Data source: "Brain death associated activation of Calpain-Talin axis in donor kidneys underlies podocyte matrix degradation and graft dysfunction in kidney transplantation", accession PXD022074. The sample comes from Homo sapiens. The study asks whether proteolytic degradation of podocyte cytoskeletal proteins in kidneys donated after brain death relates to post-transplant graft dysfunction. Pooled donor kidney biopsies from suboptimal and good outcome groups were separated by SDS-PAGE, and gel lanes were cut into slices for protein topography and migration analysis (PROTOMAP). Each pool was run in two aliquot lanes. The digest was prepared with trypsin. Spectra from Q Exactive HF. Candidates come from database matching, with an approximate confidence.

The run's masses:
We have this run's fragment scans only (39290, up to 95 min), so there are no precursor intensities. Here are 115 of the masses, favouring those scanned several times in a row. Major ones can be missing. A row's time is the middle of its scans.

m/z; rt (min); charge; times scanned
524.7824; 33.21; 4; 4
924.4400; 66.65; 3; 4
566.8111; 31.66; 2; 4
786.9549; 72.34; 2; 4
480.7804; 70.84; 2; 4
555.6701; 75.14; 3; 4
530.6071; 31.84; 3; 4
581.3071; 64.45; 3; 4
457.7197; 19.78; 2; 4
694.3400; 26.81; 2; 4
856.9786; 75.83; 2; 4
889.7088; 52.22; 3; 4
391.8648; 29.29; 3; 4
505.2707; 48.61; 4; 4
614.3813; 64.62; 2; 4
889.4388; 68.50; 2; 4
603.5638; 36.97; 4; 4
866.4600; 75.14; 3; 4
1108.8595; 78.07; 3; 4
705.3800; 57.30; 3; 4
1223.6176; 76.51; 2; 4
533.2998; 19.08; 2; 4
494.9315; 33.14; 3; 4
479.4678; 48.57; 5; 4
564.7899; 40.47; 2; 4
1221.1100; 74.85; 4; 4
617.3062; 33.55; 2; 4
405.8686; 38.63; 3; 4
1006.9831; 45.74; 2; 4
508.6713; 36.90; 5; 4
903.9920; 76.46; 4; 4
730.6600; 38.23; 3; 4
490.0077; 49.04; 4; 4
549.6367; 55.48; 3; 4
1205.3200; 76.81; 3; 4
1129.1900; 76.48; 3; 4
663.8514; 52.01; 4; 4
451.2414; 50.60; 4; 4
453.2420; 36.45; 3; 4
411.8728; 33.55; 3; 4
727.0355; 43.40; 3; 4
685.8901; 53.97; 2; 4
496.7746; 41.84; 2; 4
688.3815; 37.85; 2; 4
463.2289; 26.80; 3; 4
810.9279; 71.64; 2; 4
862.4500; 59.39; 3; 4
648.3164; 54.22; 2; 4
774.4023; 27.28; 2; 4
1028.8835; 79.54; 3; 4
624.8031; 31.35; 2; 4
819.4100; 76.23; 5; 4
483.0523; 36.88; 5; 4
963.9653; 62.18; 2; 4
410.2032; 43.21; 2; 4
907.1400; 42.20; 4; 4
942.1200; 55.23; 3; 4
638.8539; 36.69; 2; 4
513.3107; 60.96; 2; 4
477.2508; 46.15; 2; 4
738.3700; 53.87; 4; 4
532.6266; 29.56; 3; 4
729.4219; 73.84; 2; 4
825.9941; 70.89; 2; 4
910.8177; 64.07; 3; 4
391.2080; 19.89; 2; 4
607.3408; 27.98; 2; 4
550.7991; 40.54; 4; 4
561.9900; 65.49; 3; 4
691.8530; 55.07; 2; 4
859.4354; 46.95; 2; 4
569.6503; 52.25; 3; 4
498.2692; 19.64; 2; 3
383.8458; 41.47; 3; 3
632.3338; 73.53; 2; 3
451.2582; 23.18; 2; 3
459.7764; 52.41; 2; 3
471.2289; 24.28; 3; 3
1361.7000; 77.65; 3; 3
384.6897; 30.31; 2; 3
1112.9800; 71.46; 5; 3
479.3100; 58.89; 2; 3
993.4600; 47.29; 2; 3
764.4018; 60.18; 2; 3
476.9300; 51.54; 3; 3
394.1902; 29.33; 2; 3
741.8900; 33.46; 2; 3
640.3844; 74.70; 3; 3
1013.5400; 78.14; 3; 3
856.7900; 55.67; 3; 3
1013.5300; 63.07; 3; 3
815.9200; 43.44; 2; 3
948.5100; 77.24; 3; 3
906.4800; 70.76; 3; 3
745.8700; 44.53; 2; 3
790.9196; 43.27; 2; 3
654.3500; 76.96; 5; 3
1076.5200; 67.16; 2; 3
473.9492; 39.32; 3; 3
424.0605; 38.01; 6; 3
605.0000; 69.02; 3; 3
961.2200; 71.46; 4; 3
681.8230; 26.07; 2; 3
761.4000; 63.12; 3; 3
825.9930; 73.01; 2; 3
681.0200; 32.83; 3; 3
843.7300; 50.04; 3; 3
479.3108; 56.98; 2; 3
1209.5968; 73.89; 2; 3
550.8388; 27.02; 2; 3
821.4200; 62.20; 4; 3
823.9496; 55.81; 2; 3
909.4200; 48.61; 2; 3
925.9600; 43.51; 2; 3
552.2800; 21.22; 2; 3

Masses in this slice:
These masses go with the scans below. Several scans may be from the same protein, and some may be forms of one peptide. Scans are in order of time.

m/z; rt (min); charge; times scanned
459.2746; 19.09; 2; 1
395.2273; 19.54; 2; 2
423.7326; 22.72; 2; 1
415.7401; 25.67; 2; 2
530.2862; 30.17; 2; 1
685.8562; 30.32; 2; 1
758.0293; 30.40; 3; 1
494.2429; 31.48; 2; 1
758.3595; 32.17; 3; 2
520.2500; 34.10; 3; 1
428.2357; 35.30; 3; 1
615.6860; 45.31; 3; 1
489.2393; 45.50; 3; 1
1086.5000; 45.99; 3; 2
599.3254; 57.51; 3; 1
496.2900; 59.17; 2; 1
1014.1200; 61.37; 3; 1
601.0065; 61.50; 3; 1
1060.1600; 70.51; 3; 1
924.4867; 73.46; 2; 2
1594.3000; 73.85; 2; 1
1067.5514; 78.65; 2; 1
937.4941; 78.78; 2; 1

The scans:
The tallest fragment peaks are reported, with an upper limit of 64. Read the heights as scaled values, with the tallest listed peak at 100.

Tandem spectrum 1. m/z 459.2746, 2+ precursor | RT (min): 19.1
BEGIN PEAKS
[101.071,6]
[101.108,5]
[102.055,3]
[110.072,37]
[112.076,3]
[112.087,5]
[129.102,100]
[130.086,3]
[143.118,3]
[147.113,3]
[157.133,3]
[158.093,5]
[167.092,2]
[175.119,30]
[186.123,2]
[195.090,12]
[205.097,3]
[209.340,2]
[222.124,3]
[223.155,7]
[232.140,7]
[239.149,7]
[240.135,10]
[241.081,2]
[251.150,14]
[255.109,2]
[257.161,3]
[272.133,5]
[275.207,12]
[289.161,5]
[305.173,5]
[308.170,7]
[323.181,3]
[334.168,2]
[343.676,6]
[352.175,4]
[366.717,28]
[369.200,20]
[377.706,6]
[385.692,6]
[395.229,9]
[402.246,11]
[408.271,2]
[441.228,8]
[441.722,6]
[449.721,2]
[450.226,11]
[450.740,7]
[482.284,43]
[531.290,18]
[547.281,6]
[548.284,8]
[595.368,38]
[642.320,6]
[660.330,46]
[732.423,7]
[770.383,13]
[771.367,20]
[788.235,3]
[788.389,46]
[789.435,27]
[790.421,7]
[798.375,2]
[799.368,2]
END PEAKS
Top hit: KGHLIHGR
Estimated probability: 99%
Other contenders: nothing close
Peak identities: 101.11 -> a1 | 110.07 -> imm H | 112.09 -> imm R-NH3 | 158.09 -> y1-NH3 | 175.12 -> y1 | 186.12 -> b2 | 232.14 -> y2 | 305.17 -> b3-H2O | 308.17 -> int GHL | 323.18 -> b3 | 352.18 -> y3-NH3 | 366.72 -> y6(2+) | 369.20 -> y3 | 395.23 -> y7(2+) | 482.28 -> y4 | 595.37 -> y5 | 732.42 -> y6

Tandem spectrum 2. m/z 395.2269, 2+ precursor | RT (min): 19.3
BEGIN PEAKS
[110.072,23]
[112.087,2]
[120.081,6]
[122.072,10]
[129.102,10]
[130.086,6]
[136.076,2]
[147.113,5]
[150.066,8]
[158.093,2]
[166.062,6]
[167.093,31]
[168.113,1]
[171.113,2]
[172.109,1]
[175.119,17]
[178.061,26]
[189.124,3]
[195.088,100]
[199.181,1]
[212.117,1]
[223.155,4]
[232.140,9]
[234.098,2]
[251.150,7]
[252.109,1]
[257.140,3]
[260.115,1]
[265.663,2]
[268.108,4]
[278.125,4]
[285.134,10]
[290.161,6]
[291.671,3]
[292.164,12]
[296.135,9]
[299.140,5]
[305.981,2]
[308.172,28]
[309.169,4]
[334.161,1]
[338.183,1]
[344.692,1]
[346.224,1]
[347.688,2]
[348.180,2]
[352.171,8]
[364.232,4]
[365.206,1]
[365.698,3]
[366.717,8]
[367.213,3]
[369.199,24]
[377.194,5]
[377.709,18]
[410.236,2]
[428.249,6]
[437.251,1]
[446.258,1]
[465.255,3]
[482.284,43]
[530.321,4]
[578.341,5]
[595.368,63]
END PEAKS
Against scan 1, the neutral mass is about 128.10 Da lighter. The peaks in common include scan 1's y1, y2, y3, y4, y5 and y6(2+). Shifted by that mass: that scan's b3 to 195.09 (b2 here).
Top hit: GHLIHGR
Estimated probability: 99%
Other contenders: nothing close
Peak identities: 110.07 -> imm H | 112.09 -> imm R-NH3 | 158.09 -> y1-NH3 | 167.09 -> a2 | 175.12 -> y1 | 195.09 -> b2 | 223.16 -> int HL-CO | 232.14 -> y2 | 251.15 -> int HL | 290.16 -> b3-H2O | 308.17 -> b3 | 352.17 -> y3-NH3 | 364.23 -> int HLI | 366.72 -> y6(2+) | 369.20 -> y3 | 465.26 -> y4-NH3 | 482.28 -> y4 | 578.34 -> y5-NH3 | 595.37 -> y5

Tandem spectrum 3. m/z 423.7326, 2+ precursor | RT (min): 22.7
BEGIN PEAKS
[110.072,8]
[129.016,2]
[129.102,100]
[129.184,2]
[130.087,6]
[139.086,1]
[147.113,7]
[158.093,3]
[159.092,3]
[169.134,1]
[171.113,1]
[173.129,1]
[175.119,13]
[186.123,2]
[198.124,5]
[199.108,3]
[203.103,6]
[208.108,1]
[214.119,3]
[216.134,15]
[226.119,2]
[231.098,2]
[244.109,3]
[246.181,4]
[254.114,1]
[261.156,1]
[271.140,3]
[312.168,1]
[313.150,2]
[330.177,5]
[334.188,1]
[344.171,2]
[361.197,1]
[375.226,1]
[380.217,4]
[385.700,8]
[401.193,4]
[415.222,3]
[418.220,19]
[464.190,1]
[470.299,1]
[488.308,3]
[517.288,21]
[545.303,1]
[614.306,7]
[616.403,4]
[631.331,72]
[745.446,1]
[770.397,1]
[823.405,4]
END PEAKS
Top hit: SKNVGWR
Estimated probability: 99%
Other contenders: nothing close
Peak identities: 158.09 -> y1-NH3 | 159.09 -> imm W | 175.12 -> y1 | 186.12 -> int NV-CO | 198.12 -> b2-H2O | 199.11 -> b2-NH3 | 214.12 -> int NV | 216.13 -> b2 | 244.11 -> int GW | 271.14 -> int NVG | 312.17 -> b3-H2O | 313.15 -> b3-NH3 | 330.18 -> b3 | 344.17 -> y2-NH3 | 361.20 -> y2 | 380.22 -> y6(2+) | 401.19 -> y3-NH3 | 415.22 -> prec-NH3(2+) | 418.22 -> y3 | 517.29 -> y4 | 614.31 -> y5-NH3 | 631.33 -> y5

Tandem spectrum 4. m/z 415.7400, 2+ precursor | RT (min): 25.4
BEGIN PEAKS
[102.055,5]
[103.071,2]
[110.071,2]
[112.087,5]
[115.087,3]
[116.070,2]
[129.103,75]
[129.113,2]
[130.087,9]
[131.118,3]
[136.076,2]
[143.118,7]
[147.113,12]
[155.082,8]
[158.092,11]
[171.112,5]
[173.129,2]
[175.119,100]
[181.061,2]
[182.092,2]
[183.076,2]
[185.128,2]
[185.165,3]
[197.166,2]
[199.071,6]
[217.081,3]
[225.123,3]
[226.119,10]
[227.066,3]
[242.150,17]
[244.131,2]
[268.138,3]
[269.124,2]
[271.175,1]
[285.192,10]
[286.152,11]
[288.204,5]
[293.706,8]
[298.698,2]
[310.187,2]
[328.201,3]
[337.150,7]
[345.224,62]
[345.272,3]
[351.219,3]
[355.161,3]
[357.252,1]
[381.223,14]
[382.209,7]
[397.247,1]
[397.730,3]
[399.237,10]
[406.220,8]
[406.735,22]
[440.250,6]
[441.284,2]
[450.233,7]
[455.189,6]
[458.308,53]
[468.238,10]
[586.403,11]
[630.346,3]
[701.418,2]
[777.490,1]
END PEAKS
Top hit: EDKLGIR
Estimated probability: 99%
Other contenders: nothing close
Peak identities: 102.06 -> a1 | 112.09 -> imm R-NH3 | 129.11 -> imm R | 143.12 -> int LG-CO | 158.09 -> y1-NH3 | 171.11 -> int LG | 175.12 -> y1 | 217.08 -> a2 | 227.07 -> b2-H2O | 244.13 -> int DK | 271.18 -> y2-NH3 | 285.19 -> y5-NH3(2+) | 288.20 -> y2 | 293.71 -> y5(2+) | 328.20 -> y3-NH3 | 345.22 -> y3 | 351.22 -> y6(2+) | 355.16 -> b3-H2O | 406.74 -> prec-H2O(2+) | 441.28 -> y4-NH3 | 458.31 -> y4 | 586.40 -> y5

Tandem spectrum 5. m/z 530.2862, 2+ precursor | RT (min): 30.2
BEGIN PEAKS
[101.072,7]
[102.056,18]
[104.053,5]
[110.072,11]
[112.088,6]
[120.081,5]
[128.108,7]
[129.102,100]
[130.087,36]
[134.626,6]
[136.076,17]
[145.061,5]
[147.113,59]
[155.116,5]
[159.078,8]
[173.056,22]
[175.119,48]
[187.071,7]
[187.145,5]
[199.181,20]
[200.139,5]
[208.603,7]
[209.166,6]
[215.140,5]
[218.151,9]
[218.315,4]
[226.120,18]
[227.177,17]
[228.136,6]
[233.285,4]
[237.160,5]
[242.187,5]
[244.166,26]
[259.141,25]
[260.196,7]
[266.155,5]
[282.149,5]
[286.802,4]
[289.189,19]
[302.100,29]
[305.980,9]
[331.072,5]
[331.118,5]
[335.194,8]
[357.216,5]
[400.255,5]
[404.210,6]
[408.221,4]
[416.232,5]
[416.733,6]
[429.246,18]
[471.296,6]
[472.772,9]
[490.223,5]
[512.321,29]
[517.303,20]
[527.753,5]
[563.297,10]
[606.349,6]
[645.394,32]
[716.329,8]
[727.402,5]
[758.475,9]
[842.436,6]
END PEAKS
Top hit: DGEIKLDAAK
Estimated probability: 99%
Other contenders: nothing close
Peak identities: 102.06 -> imm E | 129.10 -> y1-H2O | 130.09 -> y1-NH3 | 145.06 -> a2 | 147.11 -> y1 | 173.06 -> b2 | 200.14 -> y2-H2O | 218.15 -> y2 | 289.19 -> y3 | 302.10 -> b3 | 357.22 -> int KLD | 404.21 -> y4 | 472.77 -> y9(2+) | 517.30 -> y5 | 645.39 -> y6 | 758.48 -> y7 | 842.44 -> b8

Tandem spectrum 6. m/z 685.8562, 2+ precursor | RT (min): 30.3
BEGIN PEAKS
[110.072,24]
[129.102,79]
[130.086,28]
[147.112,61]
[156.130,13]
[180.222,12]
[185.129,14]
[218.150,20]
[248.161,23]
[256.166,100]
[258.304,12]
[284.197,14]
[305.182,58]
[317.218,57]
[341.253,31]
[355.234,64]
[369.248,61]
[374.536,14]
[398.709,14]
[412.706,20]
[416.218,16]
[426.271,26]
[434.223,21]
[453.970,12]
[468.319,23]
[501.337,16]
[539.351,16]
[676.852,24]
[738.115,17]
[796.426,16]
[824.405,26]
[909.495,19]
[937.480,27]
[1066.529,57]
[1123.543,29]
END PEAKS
Top hit: LNRYNYIEGTK
Estimated probability: 98%
Other contenders: nothing close
Peak identities: 129.10 -> y1-H2O | 130.09 -> y1-NH3 | 147.11 -> y1 | 248.16 -> y2 | 305.18 -> y3 | 412.71 -> b6(2+) | 416.22 -> y4-H2O | 434.22 -> y4 | 676.85 -> prec-H2O(2+) | 824.41 -> b6 | 909.50 -> a7 | 937.48 -> b7 | 1066.53 -> b8 | 1123.54 -> b9

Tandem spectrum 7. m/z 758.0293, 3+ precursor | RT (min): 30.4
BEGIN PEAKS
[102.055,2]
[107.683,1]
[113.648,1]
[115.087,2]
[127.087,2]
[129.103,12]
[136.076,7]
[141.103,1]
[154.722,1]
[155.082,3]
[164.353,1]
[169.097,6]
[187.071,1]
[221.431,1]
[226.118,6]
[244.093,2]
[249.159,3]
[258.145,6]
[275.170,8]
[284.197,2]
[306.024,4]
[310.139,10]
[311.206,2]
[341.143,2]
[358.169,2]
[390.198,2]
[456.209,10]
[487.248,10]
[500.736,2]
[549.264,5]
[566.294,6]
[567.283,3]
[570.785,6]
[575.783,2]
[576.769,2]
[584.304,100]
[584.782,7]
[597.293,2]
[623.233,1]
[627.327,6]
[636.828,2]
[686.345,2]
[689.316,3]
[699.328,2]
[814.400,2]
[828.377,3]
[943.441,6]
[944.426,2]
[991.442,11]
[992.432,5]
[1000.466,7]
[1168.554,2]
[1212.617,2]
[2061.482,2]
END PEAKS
Top hit: KNDKEAAGEGPALYEDPPDQK
Estimated probability: 99%
Other contenders: nothing close
Peak identities: 102.06 -> imm E | 127.09 -> int GP-CO | 129.10 -> y1-H2O | 136.08 -> imm Y | 141.10 -> int PA-CO | 155.08 -> int GP | 169.10 -> int PA | 187.07 -> int GE | 226.12 -> b2-NH3 | 244.09 -> int DQ | 258.15 -> y2-NH3 | 275.17 -> y2 | 310.14 -> int DPP | 341.14 -> b3-NH3 | 358.17 -> b3 | 390.20 -> y3 | 487.25 -> y4 | 500.74 -> b10(2+) | 549.26 -> b11(2+) | 566.29 -> y5-H2O | 567.28 -> y5-NH3 | 575.78 -> b12-H2O(2+) | 584.30 -> y5 | 584.78 -> b12(2+) | 597.29 -> b5-H2O | 686.35 -> b6 | 689.32 -> int PALYED | 699.33 -> y6 | 814.40 -> b8 | 828.38 -> y7 | 943.44 -> b9 | 991.44 -> y8 | 1000.47 -> b10 | 1168.55 -> b12

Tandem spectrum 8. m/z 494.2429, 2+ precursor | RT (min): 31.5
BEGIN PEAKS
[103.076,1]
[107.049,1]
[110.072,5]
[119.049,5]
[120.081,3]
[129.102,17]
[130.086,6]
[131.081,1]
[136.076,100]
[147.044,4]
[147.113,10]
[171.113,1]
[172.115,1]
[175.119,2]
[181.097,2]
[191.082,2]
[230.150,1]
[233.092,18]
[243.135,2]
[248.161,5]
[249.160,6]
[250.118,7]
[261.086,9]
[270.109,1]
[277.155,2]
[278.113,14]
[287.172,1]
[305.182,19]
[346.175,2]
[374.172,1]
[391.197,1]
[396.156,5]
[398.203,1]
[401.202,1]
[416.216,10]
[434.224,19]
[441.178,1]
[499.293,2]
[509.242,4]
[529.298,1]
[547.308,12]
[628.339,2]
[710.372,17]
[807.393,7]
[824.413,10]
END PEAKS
Against scan 6, this peptide measures about 383.23 Da lighter. Recurring here: scan 6's y1, y2, y3 and y4. Shifted by that mass: that scan's b6 to 441.18 (b3 here).
Top hit: YNYIEGTK
Estimated probability: 99%
Other contenders: nothing close
Peak identities: 129.10 -> y1-H2O | 130.09 -> y1-NH3 | 136.08 -> imm Y | 147.11 -> y1 | 230.15 -> y2-H2O | 243.14 -> int IE | 248.16 -> y2 | 249.16 -> int YI-CO | 250.12 -> a2 | 261.09 -> b2-NH3 | 277.16 -> int YI | 278.11 -> b2 | 287.17 -> y3-H2O | 305.18 -> y3 | 391.20 -> int NYI | 401.20 -> int IEGT | 416.22 -> y4-H2O | 434.22 -> y4 | 441.18 -> b3 | 529.30 -> y5-H2O | 547.31 -> y5 | 710.37 -> y6 | 807.39 -> y7-NH3 | 824.41 -> y7

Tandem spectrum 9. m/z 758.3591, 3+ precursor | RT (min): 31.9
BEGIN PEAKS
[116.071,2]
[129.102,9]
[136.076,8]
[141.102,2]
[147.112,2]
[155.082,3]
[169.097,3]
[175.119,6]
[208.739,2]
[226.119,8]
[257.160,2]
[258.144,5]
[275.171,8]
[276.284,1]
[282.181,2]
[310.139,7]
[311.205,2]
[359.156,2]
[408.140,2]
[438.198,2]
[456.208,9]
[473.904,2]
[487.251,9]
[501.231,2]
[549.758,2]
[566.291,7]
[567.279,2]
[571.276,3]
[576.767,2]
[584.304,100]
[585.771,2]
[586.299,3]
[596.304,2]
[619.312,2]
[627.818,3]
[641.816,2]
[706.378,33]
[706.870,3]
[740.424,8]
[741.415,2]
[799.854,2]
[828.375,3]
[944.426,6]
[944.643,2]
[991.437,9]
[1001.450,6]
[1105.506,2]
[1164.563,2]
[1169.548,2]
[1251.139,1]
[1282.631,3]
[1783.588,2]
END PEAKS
Compared with scan 7, this peptide measures about 0.99 Da heavier. Recurring here: that scan's y2, y5, y7 and y8. Shifted by that mass, divided by the ion's charge: scan 7's b3 to 359.16, b9 to 944.43, b10 to 1001.45, b10(2+) to 501.23, b11(2+) to 549.76.
Top hit: KN[Deamidated]DKEAAGEGPALYEDPPDQK
Estimated probability: 90%
Other contenders: nothing close
Peak identities: 129.10 -> y1-H2O | 136.08 -> imm Y | 141.10 -> int PA-CO | 147.11 -> y1 | 155.08 -> int GP | 169.10 -> int PA | 226.12 -> b2-H2O | 257.16 -> y2-H2O | 258.14 -> y2-NH3 | 275.17 -> y2 | 282.18 -> int PAL | 310.14 -> int DPP | 359.16 -> b3 | 408.14 -> int YED | 438.20 -> int PPDQ | 487.25 -> b4 | 501.23 -> b10(2+) | 549.76 -> b11(2+) | 566.29 -> y5-H2O | 567.28 -> y5-NH3 | 576.77 -> b12-NH3(2+) | 584.30 -> y5 | 641.82 -> b13(2+) | 828.38 -> y7 | 944.43 -> b9 | 991.44 -> y8 | 1001.45 -> b10 | 1169.55 -> b12 | 1282.63 -> b13

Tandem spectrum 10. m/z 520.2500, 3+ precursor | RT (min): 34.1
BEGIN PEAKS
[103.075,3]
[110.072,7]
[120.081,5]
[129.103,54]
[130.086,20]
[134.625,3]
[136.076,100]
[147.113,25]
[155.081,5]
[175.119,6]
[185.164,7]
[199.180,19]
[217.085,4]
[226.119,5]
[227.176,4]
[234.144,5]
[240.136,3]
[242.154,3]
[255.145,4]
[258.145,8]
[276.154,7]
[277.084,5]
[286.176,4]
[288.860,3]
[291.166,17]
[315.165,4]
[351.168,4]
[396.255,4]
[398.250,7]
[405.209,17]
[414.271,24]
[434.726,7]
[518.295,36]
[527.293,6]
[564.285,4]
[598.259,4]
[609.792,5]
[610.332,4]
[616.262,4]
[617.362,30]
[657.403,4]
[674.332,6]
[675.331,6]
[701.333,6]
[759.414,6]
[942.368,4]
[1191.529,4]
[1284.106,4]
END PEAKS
Top hit: ADKEGDYYVLNGSK
Estimated probability: 99%
Other contenders: nothing close
Peak identities: 129.10 -> y1-H2O | 130.09 -> y1-NH3 | 136.08 -> imm Y | 147.11 -> y1 | 234.14 -> y2 | 240.14 -> int KE-H2O | 258.15 -> int KE | 291.17 -> y3 | 315.17 -> b3 | 405.21 -> y4 | 518.30 -> y5 | 616.26 -> b6 | 617.36 -> y6
Probable second peptide in the scan: RQLEM[Oxidation]ILNKPGLK/3 at m/z 519.30, with 398.25 -> b3 | 414.27 -> y4 | 527.29 -> b4 | 674.33 -> b5

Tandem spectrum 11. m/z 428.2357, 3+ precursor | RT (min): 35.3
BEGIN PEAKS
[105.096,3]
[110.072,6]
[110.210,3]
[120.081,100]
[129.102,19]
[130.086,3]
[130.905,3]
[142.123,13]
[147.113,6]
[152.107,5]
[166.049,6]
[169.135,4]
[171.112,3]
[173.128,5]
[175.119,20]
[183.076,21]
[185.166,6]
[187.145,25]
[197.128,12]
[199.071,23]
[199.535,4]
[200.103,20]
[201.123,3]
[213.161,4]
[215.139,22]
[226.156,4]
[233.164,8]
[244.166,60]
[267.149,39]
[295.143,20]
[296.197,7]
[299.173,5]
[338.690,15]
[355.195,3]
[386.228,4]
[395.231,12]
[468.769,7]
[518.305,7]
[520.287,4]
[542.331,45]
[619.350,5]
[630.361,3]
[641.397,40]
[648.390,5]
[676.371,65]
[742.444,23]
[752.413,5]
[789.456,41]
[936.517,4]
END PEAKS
Top hit: AQFFLGTTNKR
Estimated probability: 99%
Other contenders: nothing close
Peak identities: 120.08 -> imm F | 171.11 -> int LG | 175.12 -> y1 | 183.08 -> b2-NH3 | 200.10 -> b2 | 267.15 -> int FF-CO | 295.14 -> int FF | 338.69 -> y6(2+) | 386.23 -> y7-H2O(2+) | 395.23 -> y7(2+) | 468.77 -> y8(2+) | 518.31 -> y4 | 619.35 -> y5 | 676.37 -> y6 | 789.46 -> y7 | 936.52 -> y8

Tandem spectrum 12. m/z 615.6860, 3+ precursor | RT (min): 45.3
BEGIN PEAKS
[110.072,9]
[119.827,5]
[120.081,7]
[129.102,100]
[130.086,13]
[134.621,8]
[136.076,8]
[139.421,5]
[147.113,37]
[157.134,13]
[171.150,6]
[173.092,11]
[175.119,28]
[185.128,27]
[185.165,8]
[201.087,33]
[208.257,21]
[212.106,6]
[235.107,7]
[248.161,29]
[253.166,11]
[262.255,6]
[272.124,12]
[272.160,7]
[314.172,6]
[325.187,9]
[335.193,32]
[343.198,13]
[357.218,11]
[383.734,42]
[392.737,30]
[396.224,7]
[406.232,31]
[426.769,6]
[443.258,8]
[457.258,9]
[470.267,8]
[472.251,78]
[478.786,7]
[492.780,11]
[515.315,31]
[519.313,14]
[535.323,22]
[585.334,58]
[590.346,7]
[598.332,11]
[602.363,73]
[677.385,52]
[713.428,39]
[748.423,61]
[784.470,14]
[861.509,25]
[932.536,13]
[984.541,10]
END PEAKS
Top hit: IRSDLKAEALASAIASTK
Estimated probability: 99%
Other contenders: nothing close
Peak identities: 129.10 -> y1-H2O | 130.09 -> y1-NH3 | 147.11 -> y1 | 157.13 -> int AL-CO | 173.09 -> int AE-CO | 185.13 -> int AL | 201.09 -> int AE | 248.16 -> y2 | 253.17 -> b2-NH3 | 272.12 -> int AEA | 272.16 -> int LAS | 314.17 -> int EAL | 335.19 -> y3 | 343.20 -> int ALAS | 357.22 -> b3 | 383.73 -> b7-H2O(2+) | 392.74 -> b7(2+) | 406.23 -> y4 | 457.26 -> b8(2+) | 472.25 -> b4 | 492.78 -> b9(2+) | 519.31 -> y5 | 585.33 -> b5 | 590.35 -> y6 | 677.39 -> y7 | 713.43 -> b6 | 748.42 -> y8 | 784.47 -> b7 | 861.51 -> y9 | 932.54 -> y10 | 984.54 -> b9

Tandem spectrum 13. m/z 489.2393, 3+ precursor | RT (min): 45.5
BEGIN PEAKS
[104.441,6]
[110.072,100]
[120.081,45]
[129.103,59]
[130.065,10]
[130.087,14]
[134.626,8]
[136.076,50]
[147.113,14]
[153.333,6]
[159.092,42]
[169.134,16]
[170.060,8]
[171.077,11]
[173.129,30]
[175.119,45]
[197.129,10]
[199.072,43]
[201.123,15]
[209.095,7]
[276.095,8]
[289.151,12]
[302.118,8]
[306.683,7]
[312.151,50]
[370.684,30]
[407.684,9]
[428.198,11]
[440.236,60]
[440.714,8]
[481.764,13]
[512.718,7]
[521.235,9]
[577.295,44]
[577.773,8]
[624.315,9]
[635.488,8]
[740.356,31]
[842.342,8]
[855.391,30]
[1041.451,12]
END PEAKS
Top hit: [Delta:H(2)C(2)]-LGDLWDYHQHR
Estimated probability: 85%
Other contenders: nothing close
Peak identities: 110.07 -> imm H | 136.08 -> imm Y | 159.09 -> imm W | 169.13 -> a2 | 175.12 -> y1 | 197.13 -> b2 | 289.15 -> y4(2+) | 312.15 -> b3 | 370.68 -> y5(2+) | 428.20 -> y6(2+) | 440.24 -> y3 | 512.72 -> y7-NH3(2+) | 521.24 -> y7(2+) | 577.30 -> y4 | 577.77 -> b9(2+) | 740.36 -> y5 | 855.39 -> y6 | 1041.45 -> y7

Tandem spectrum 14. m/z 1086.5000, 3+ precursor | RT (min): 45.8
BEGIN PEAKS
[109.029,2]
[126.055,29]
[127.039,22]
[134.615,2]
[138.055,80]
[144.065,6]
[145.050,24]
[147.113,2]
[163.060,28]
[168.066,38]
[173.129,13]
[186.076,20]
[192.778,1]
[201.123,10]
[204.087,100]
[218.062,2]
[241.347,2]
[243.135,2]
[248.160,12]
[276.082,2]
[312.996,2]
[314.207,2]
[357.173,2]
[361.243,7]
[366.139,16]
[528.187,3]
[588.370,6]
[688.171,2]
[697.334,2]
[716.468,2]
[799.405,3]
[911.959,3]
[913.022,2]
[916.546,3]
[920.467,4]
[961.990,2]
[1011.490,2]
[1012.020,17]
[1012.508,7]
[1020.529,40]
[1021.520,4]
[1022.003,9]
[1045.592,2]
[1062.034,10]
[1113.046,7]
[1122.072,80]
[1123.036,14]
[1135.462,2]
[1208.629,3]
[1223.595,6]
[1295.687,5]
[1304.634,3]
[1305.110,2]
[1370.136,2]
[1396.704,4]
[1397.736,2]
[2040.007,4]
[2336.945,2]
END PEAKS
Top hit: TVLEN[Glycan:HexNAc2Hex5]STSYEEAKNLLTK picked at isotope +1
Estimated probability: 90%
Other contenders: nothing close
Peak identities: 138.06 -> ox HexNAc fragment | 144.07 -> ox HexNAc fragment | 147.11 -> y1 | 168.07 -> ox HexNAc-2H2O | 173.13 -> a2 | 186.08 -> ox HexNAc-H2O | 201.12 -> b2 | 204.09 -> ox HexNAc | 243.14 -> int LE | 248.16 -> y2 | 314.21 -> b3 | 357.17 -> int LEN | 361.24 -> y3 | 366.14 -> ox HexHexNAc | 528.19 -> ox Hex2HexNAc | 588.37 -> y5 | 716.47 -> y6 | 799.41 -> y14(2+) | 911.96 -> y16-NH3(2+) | 916.55 -> y8 | 920.47 -> y16(2+) | 1020.53 -> Y0(2+) | 1045.59 -> y9 | 1122.07 -> Y1(2+) | 1223.60 -> Y2(2+) | 1295.69 -> y11 | 1304.63 -> Y3(2+)

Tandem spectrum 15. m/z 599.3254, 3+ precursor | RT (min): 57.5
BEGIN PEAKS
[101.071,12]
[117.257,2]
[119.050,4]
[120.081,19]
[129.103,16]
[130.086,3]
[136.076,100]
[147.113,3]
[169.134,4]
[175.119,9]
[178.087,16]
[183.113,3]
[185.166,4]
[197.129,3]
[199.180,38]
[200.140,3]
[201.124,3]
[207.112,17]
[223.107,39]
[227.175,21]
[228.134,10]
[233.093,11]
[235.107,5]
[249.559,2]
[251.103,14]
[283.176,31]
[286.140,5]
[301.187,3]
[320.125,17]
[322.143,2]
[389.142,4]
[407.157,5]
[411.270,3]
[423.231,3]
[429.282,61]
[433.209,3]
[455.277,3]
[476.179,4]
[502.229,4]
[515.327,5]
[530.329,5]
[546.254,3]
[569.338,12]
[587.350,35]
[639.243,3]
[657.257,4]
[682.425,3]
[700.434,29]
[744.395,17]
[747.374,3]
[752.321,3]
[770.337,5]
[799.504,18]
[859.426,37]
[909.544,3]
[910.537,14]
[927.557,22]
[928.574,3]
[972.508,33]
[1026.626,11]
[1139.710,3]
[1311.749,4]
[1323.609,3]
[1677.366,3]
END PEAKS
Top hit: YSSFGDLVQVLGTPGKK
Estimated probability: 99%
Other contenders: nothing close
Peak identities: 101.07 -> imm Q | 120.08 -> imm F | 129.10 -> y1-H2O | 130.09 -> y1-NH3 | 136.08 -> imm Y | 147.11 -> y1 | 200.14 -> int VQ-CO | 207.11 -> int SF-CO | 223.11 -> a2 | 228.13 -> int VQ | 233.09 -> b2-H2O | 235.11 -> int SF | 251.10 -> b2 | 283.18 -> int PGK | 286.14 -> int GDL | 320.13 -> b3-H2O | 407.16 -> int SFGD | 411.27 -> y4-H2O | 429.28 -> y4 | 433.21 -> int FGDL | 455.28 -> y9-H2O(2+) | 530.33 -> y5 | 569.34 -> y6-H2O | 587.35 -> y6 | 639.24 -> b6-H2O | 657.26 -> b6 | 682.43 -> y7-H2O | 700.43 -> y7 | 752.32 -> b7-H2O | 770.34 -> b7 | 799.50 -> y8 | 909.54 -> y9-H2O | 910.54 -> y9-NH3 | 927.56 -> y9 | 1026.63 -> y10 | 1139.71 -> y11 | 1311.75 -> y13

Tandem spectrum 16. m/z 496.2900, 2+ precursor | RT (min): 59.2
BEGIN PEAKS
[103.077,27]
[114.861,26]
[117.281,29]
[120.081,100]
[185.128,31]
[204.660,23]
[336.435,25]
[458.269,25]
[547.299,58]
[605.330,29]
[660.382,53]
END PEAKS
Top hit: LAFLAFPGR
Estimated probability: 90%
Other contenders: nothing close
Peak identities: 120.08 -> imm F | 185.13 -> b2 | 547.30 -> y5 | 660.38 -> y6

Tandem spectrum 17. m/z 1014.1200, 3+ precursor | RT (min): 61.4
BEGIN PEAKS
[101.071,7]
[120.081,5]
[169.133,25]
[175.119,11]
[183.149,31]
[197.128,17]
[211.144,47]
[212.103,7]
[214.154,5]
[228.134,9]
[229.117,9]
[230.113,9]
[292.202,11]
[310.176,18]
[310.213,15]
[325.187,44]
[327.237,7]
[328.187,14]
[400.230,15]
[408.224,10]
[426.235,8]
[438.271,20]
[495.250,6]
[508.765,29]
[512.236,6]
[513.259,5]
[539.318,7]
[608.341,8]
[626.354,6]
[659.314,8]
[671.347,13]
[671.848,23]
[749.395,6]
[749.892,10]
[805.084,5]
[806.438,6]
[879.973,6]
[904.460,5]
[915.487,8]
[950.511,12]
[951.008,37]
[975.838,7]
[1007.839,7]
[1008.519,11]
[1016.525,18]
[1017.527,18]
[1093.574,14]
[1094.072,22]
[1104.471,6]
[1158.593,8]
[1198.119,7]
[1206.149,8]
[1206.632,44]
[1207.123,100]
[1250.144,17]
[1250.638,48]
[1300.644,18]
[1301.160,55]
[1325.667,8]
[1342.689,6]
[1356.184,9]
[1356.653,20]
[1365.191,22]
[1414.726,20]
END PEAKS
Top hit: [Carbamyl]-VSVINTVDTSHEDMIHDAQMDYYGTR
Estimated probability: 30%
Other contenders: EGGAGGGFGSPM[Oxidation]DIFDMFFGGGGRMQRER picked at isotope +1, 5%
Peak identities, taking the likeliest candidate: 101.07 -> imm Q | 175.12 -> y1 | 212.10 -> b2-H2O | 230.11 -> b2 | 659.31 -> y5 | 1104.47 -> y9

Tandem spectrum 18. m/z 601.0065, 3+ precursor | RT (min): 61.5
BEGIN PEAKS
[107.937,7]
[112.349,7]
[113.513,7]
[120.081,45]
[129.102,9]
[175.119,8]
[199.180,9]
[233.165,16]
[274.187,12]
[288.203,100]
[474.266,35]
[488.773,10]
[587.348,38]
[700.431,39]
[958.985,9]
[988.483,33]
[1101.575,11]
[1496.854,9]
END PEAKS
Top hit: IFDVRN[Deamidated]GGQILIADLR
Estimated probability: 85%
Other contenders: IFDVRNGGQ[Deamidated]ILIADLR, 5%
Peak identities, taking the likeliest candidate: 120.08 -> imm F | 175.12 -> y1 | 233.17 -> a2 | 288.20 -> y2 | 474.27 -> y4 | 587.35 -> y5 | 700.43 -> y6 | 988.48 -> b9 | 1101.58 -> b10

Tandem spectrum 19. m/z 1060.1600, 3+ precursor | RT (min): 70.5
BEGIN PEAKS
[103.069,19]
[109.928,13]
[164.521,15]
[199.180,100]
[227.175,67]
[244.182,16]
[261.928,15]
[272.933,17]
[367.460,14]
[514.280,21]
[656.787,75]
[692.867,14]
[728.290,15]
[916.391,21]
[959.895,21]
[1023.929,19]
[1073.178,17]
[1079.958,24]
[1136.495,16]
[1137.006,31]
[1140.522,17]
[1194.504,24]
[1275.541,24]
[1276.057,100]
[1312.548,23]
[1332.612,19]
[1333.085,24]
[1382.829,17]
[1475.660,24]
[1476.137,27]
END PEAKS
Top hit: LLASEIYDILQSSNMADGDSFNEMNSRR picked at isotope +2
Estimated probability: 70%
Other contenders: LLASEIYDILQSSN[Deamidated]MADGDSFNEMNSRR picked at isotope +1, 15%
Peak identities, taking the likeliest candidate: 199.18 -> a2 | 227.18 -> b2 | 514.28 -> b5 | 656.79 -> y11(2+) | 1079.96 -> y19(2+) | 1136.50 -> y20(2+) | 1137.01 -> y20(2+) isotope | 1140.52 -> y9 | 1275.54 -> y22(2+) | 1312.55 -> y11 | 1475.66 -> y26(2+)

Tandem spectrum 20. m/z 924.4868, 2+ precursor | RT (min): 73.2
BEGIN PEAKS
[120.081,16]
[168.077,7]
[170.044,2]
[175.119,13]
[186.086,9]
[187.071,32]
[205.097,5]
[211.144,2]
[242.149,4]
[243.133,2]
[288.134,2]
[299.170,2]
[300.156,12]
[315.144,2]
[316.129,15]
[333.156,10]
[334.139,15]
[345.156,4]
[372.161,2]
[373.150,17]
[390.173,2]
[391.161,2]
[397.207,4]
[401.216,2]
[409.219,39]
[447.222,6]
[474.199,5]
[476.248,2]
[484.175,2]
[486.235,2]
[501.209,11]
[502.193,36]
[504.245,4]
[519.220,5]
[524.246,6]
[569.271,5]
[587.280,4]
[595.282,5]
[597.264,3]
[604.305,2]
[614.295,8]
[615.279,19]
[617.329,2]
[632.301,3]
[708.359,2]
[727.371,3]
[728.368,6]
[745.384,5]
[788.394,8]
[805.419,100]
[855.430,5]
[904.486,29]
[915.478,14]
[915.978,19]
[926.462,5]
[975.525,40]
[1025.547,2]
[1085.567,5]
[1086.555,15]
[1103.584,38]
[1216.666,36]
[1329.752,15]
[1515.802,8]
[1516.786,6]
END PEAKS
Top hit: QGFGELLQAVPLADSFR
Estimated probability: 99%
Other contenders: nothing close
Peak identities: 120.08 -> imm F | 168.08 -> b2-H2O | 175.12 -> y1 | 186.09 -> b2 | 187.07 -> int GE | 205.10 -> int GF | 211.14 -> int PL | 242.15 -> int LQ | 243.13 -> int EL | 299.17 -> int QAV | 300.16 -> int GEL | 315.14 -> b3-H2O | 316.13 -> b3-NH3 | 333.16 -> b3 | 334.14 -> int FGE | 373.15 -> b4-NH3 | 390.17 -> b4 | 391.16 -> int GFGE | 397.21 -> int PLAD | 409.22 -> y3 | 447.22 -> int FGEL | 501.21 -> b5-H2O | 502.19 -> b5-NH3 | 519.22 -> b5 | 524.25 -> y4 | 595.28 -> y5 | 604.31 -> a6 | 614.30 -> b6-H2O | 615.28 -> b6-NH3 | 632.30 -> b6 | 708.36 -> y6 | 727.37 -> b7-H2O | 728.37 -> b7-NH3 | 745.38 -> b7 | 788.39 -> y7-NH3 | 805.42 -> y7 | 855.43 -> b8-H2O | 904.49 -> y8 | 915.48 -> prec-H2O(2+) | 915.98 -> prec-NH3(2+) | 926.46 -> b9-H2O | 975.53 -> y9 | 1025.55 -> b10-H2O | 1085.57 -> y10-H2O | 1086.56 -> y10-NH3 | 1103.58 -> y10 | 1216.67 -> y11 | 1329.75 -> y12 | 1515.80 -> y14

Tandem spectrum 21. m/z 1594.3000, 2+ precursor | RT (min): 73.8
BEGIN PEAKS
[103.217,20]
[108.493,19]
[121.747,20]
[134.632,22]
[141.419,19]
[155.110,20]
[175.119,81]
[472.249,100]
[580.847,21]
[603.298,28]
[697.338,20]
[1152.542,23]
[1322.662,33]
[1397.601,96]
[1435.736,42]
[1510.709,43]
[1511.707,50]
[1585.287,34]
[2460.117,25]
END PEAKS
Top hit: LAASEAATAISHQAIQILGGMGYVTEMPAER picked at isotope +1
Estimated probability: 85%
Other contenders: nothing close
Peak identities: 175.12 -> y1 | 472.25 -> b5 | 603.30 -> y5 | 1152.54 -> y10 | 1322.66 -> b14 | 1397.60 -> y13 | 1435.74 -> b15 | 1510.71 -> y14 | 1511.71 -> y14 isotope | 1585.29 -> prec-NH3(2+)

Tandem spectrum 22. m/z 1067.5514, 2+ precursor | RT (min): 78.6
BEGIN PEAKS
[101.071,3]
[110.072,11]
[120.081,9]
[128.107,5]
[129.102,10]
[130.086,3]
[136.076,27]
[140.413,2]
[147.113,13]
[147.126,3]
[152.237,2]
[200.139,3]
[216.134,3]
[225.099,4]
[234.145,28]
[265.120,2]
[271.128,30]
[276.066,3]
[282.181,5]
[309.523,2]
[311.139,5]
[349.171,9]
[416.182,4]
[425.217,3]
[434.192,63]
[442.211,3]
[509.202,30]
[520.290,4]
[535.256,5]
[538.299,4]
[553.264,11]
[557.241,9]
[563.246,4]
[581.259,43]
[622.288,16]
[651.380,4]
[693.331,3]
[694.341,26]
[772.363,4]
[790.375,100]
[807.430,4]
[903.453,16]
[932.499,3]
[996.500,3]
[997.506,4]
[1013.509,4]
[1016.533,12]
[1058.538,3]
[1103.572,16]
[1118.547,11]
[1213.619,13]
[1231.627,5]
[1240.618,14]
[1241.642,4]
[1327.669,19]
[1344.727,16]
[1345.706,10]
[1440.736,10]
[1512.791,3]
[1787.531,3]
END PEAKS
Top hit: [Acetyl]-LDYFLLSHSLLPALC[Carbamidomethyl]DSK
Estimated probability: 90%
Other contenders: nothing close
Peak identities: 110.07 -> imm H | 120.08 -> imm F | 128.11 -> a1 | 129.10 -> y1-H2O | 130.09 -> y1-NH3 | 136.08 -> imm Y | 147.11 -> y1 | 216.13 -> y2-H2O | 225.10 -> int SH | 234.15 -> y2 | 271.13 -> b2 | 276.07 -> int C[Carbamidomethyl]D | 282.18 -> int LPA | 311.14 -> int YF | 349.17 -> y3 | 416.18 -> b3-H2O | 425.22 -> int LSHS | 434.19 -> b3 | 442.21 -> int PALC[Carbamidomethyl] | 509.20 -> y4 | 553.26 -> a4 | 557.24 -> int PALC[Carbamidomethyl]D | 563.25 -> b4-H2O | 581.26 -> b4 | 622.29 -> y5 | 693.33 -> y6 | 694.34 -> b5 | 772.36 -> y7-H2O | 790.38 -> y7 | 807.43 -> b6 | 903.45 -> y8 | 932.50 -> y16(2+) | 1013.51 -> b8-H2O | 1016.53 -> y9 | 1058.54 -> prec-H2O(2+) | 1103.57 -> y10 | 1118.55 -> b9 | 1213.62 -> b10-H2O | 1231.63 -> b10 | 1240.62 -> y11 | 1327.67 -> y12 | 1344.73 -> b11 | 1440.74 -> y13 | 1512.79 -> b13

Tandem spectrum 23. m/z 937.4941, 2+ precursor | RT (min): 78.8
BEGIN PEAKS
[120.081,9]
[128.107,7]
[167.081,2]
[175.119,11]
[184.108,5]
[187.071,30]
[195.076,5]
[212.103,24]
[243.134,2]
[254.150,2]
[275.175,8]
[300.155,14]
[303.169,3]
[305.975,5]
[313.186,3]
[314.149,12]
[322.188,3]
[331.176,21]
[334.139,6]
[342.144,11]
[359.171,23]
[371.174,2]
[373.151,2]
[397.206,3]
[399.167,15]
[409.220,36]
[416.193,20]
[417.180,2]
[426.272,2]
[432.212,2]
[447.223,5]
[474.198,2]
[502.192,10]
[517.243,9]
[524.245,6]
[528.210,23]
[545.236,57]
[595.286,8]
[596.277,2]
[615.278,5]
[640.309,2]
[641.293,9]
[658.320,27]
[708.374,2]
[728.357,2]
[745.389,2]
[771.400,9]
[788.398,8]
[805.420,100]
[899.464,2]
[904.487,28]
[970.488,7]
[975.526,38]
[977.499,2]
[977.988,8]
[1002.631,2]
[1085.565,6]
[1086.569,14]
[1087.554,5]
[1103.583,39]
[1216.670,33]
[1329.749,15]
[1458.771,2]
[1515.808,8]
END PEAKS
Compared with scan 20, this peptide measures about 26.01 Da heavier. Shared peaks include that scan's y6, y7, y8, y9, y10, y11, y12 and y14. Moved by the same mass: that scan's b2 to 212.10, b3 to 359.17, b4 to 416.19, b5 to 545.24, b6 to 658.32.
Top hit: [Delta:H(2)C(2)]-QGFGELLQAVPLADSFR
Estimated probability: 90%
Other contenders: nothing close
Peak identities: 120.08 -> imm F | 175.12 -> y1 | 184.11 -> a2 | 187.07 -> int GE | 195.08 -> b2-NH3 | 212.10 -> b2 | 243.13 -> int EL | 300.16 -> int GEL | 313.19 -> int LQA | 322.19 -> y2 | 331.18 -> a3 | 334.14 -> int FGE | 342.14 -> b3-NH3 | 359.17 -> b3 | 397.21 -> int PLAD | 399.17 -> b4-NH3 | 409.22 -> y3 | 416.19 -> b4 | 426.27 -> int LLQA | 447.22 -> int FGEL | 517.24 -> a5 | 524.25 -> y4 | 528.21 -> b5-NH3 | 545.24 -> b5 | 595.29 -> y5 | 640.31 -> b6-H2O | 641.29 -> b6-NH3 | 658.32 -> b6 | 708.37 -> y6 | 771.40 -> b7 | 788.40 -> y7-NH3 | 805.42 -> y7 | 899.46 -> b8 | 904.49 -> y8 | 970.49 -> b9 | 975.53 -> y9 | 1085.57 -> y10-H2O | 1086.57 -> y10-NH3 | 1103.58 -> y10 | 1216.67 -> y11 | 1329.75 -> y12 | 1515.81 -> y14

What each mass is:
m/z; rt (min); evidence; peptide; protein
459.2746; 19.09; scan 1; KGHLIHGR; ASAH1
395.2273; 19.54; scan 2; GHLIHGR; ASAH1
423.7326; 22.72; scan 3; SKNVGWR; APEX1
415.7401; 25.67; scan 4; EDKLGIR; ACADS (or a close relative)
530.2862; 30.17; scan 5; DGEIKLDAAK; SGCD
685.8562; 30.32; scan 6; LNRYNYIEGTK; CNDP2
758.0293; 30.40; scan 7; KNDKEAAGEGPALYEDPPDQK; APEX1
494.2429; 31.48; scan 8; YNYIEGTK; CNDP2
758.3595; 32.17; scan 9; KN[Deamidated]DKEAAGEGPALYEDPPDQK; APEX1
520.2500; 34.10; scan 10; ADKEGDYYVLNGSK; ACADSB
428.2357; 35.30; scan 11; AQFFLGTTNKR; ARMC1
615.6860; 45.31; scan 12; IRSDLKAEALASAIASTK; ARMC1
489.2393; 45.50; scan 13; [Delta:H(2)C(2)]-LGDLWDYHQHR; IBA57
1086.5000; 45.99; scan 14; TVLEN[Glycan:HexNAc2Hex5]STSYEEAKNLLTK picked at isotope +1; ASAH1
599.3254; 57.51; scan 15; YSSFGDLVQVLGTPGKK; NHLRC3
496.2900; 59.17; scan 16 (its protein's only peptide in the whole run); LAFLAFPGR; GLTPD2 (rests on one peptide)
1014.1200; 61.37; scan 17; [Carbamyl]-VSVINTVDTSHEDMIHDAQMDYYGTR (only a guess); SEC13, if the peptide is right
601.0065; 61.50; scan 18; IFDVRN[Deamidated]GGQILIADLR; SEC13
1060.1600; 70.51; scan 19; LLASEIYDILQSSNMADGDSFNEMNSRR picked at isotope +2 (uncertain); ARMC1
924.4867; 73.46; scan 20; QGFGELLQAVPLADSFR; APEX1
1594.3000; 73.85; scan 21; LAASEAATAISHQAIQILGGMGYVTEMPAER picked at isotope +1; ACADS
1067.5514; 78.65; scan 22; [Acetyl]-LDYFLLSHSLLPALC[Carbamidomethyl]DSK; APEX1
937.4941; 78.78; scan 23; [Delta:H(2)C(2)]-QGFGELLQAVPLADSFR; APEX1

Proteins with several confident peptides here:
- Scans 1, 2 and 14: 3 peptides of Acid ceramidase (ASAH1, Q13510). These scans cover residues 152-159 and 255-272 of its 395 residues.
- Scans 3, 7, 9, 20, 22 and 23: 4 peptides of DNA repair nuclease/redox regulator APEX1 (APEX1, P27695). These scans cover residues 32-52, 238-254 and 275-299 of its 318 residues.
- Scans 4 and 21: 2 peptides of Short-chain specific acyl-CoA dehydrogenase, mitochondrial (ACADS, P16219). These scans cover residues 228-234 and 350-380 of its 412 residues. 1 of the peptides could also come from a close relative.
- Scans 6 and 8: 2 peptides of Cytosolic non-specific dipeptidase (CNDP2, Q96KP4). These scans cover residues 451-461 of its 475 residues.
- Scans 11, 12 and 19: 3 peptides of Armadillo repeat-containing protein 1 (ARMC1, Q9NVT9). These scans cover residues 101-128, 131-141 and 187-204 of its 282 residues.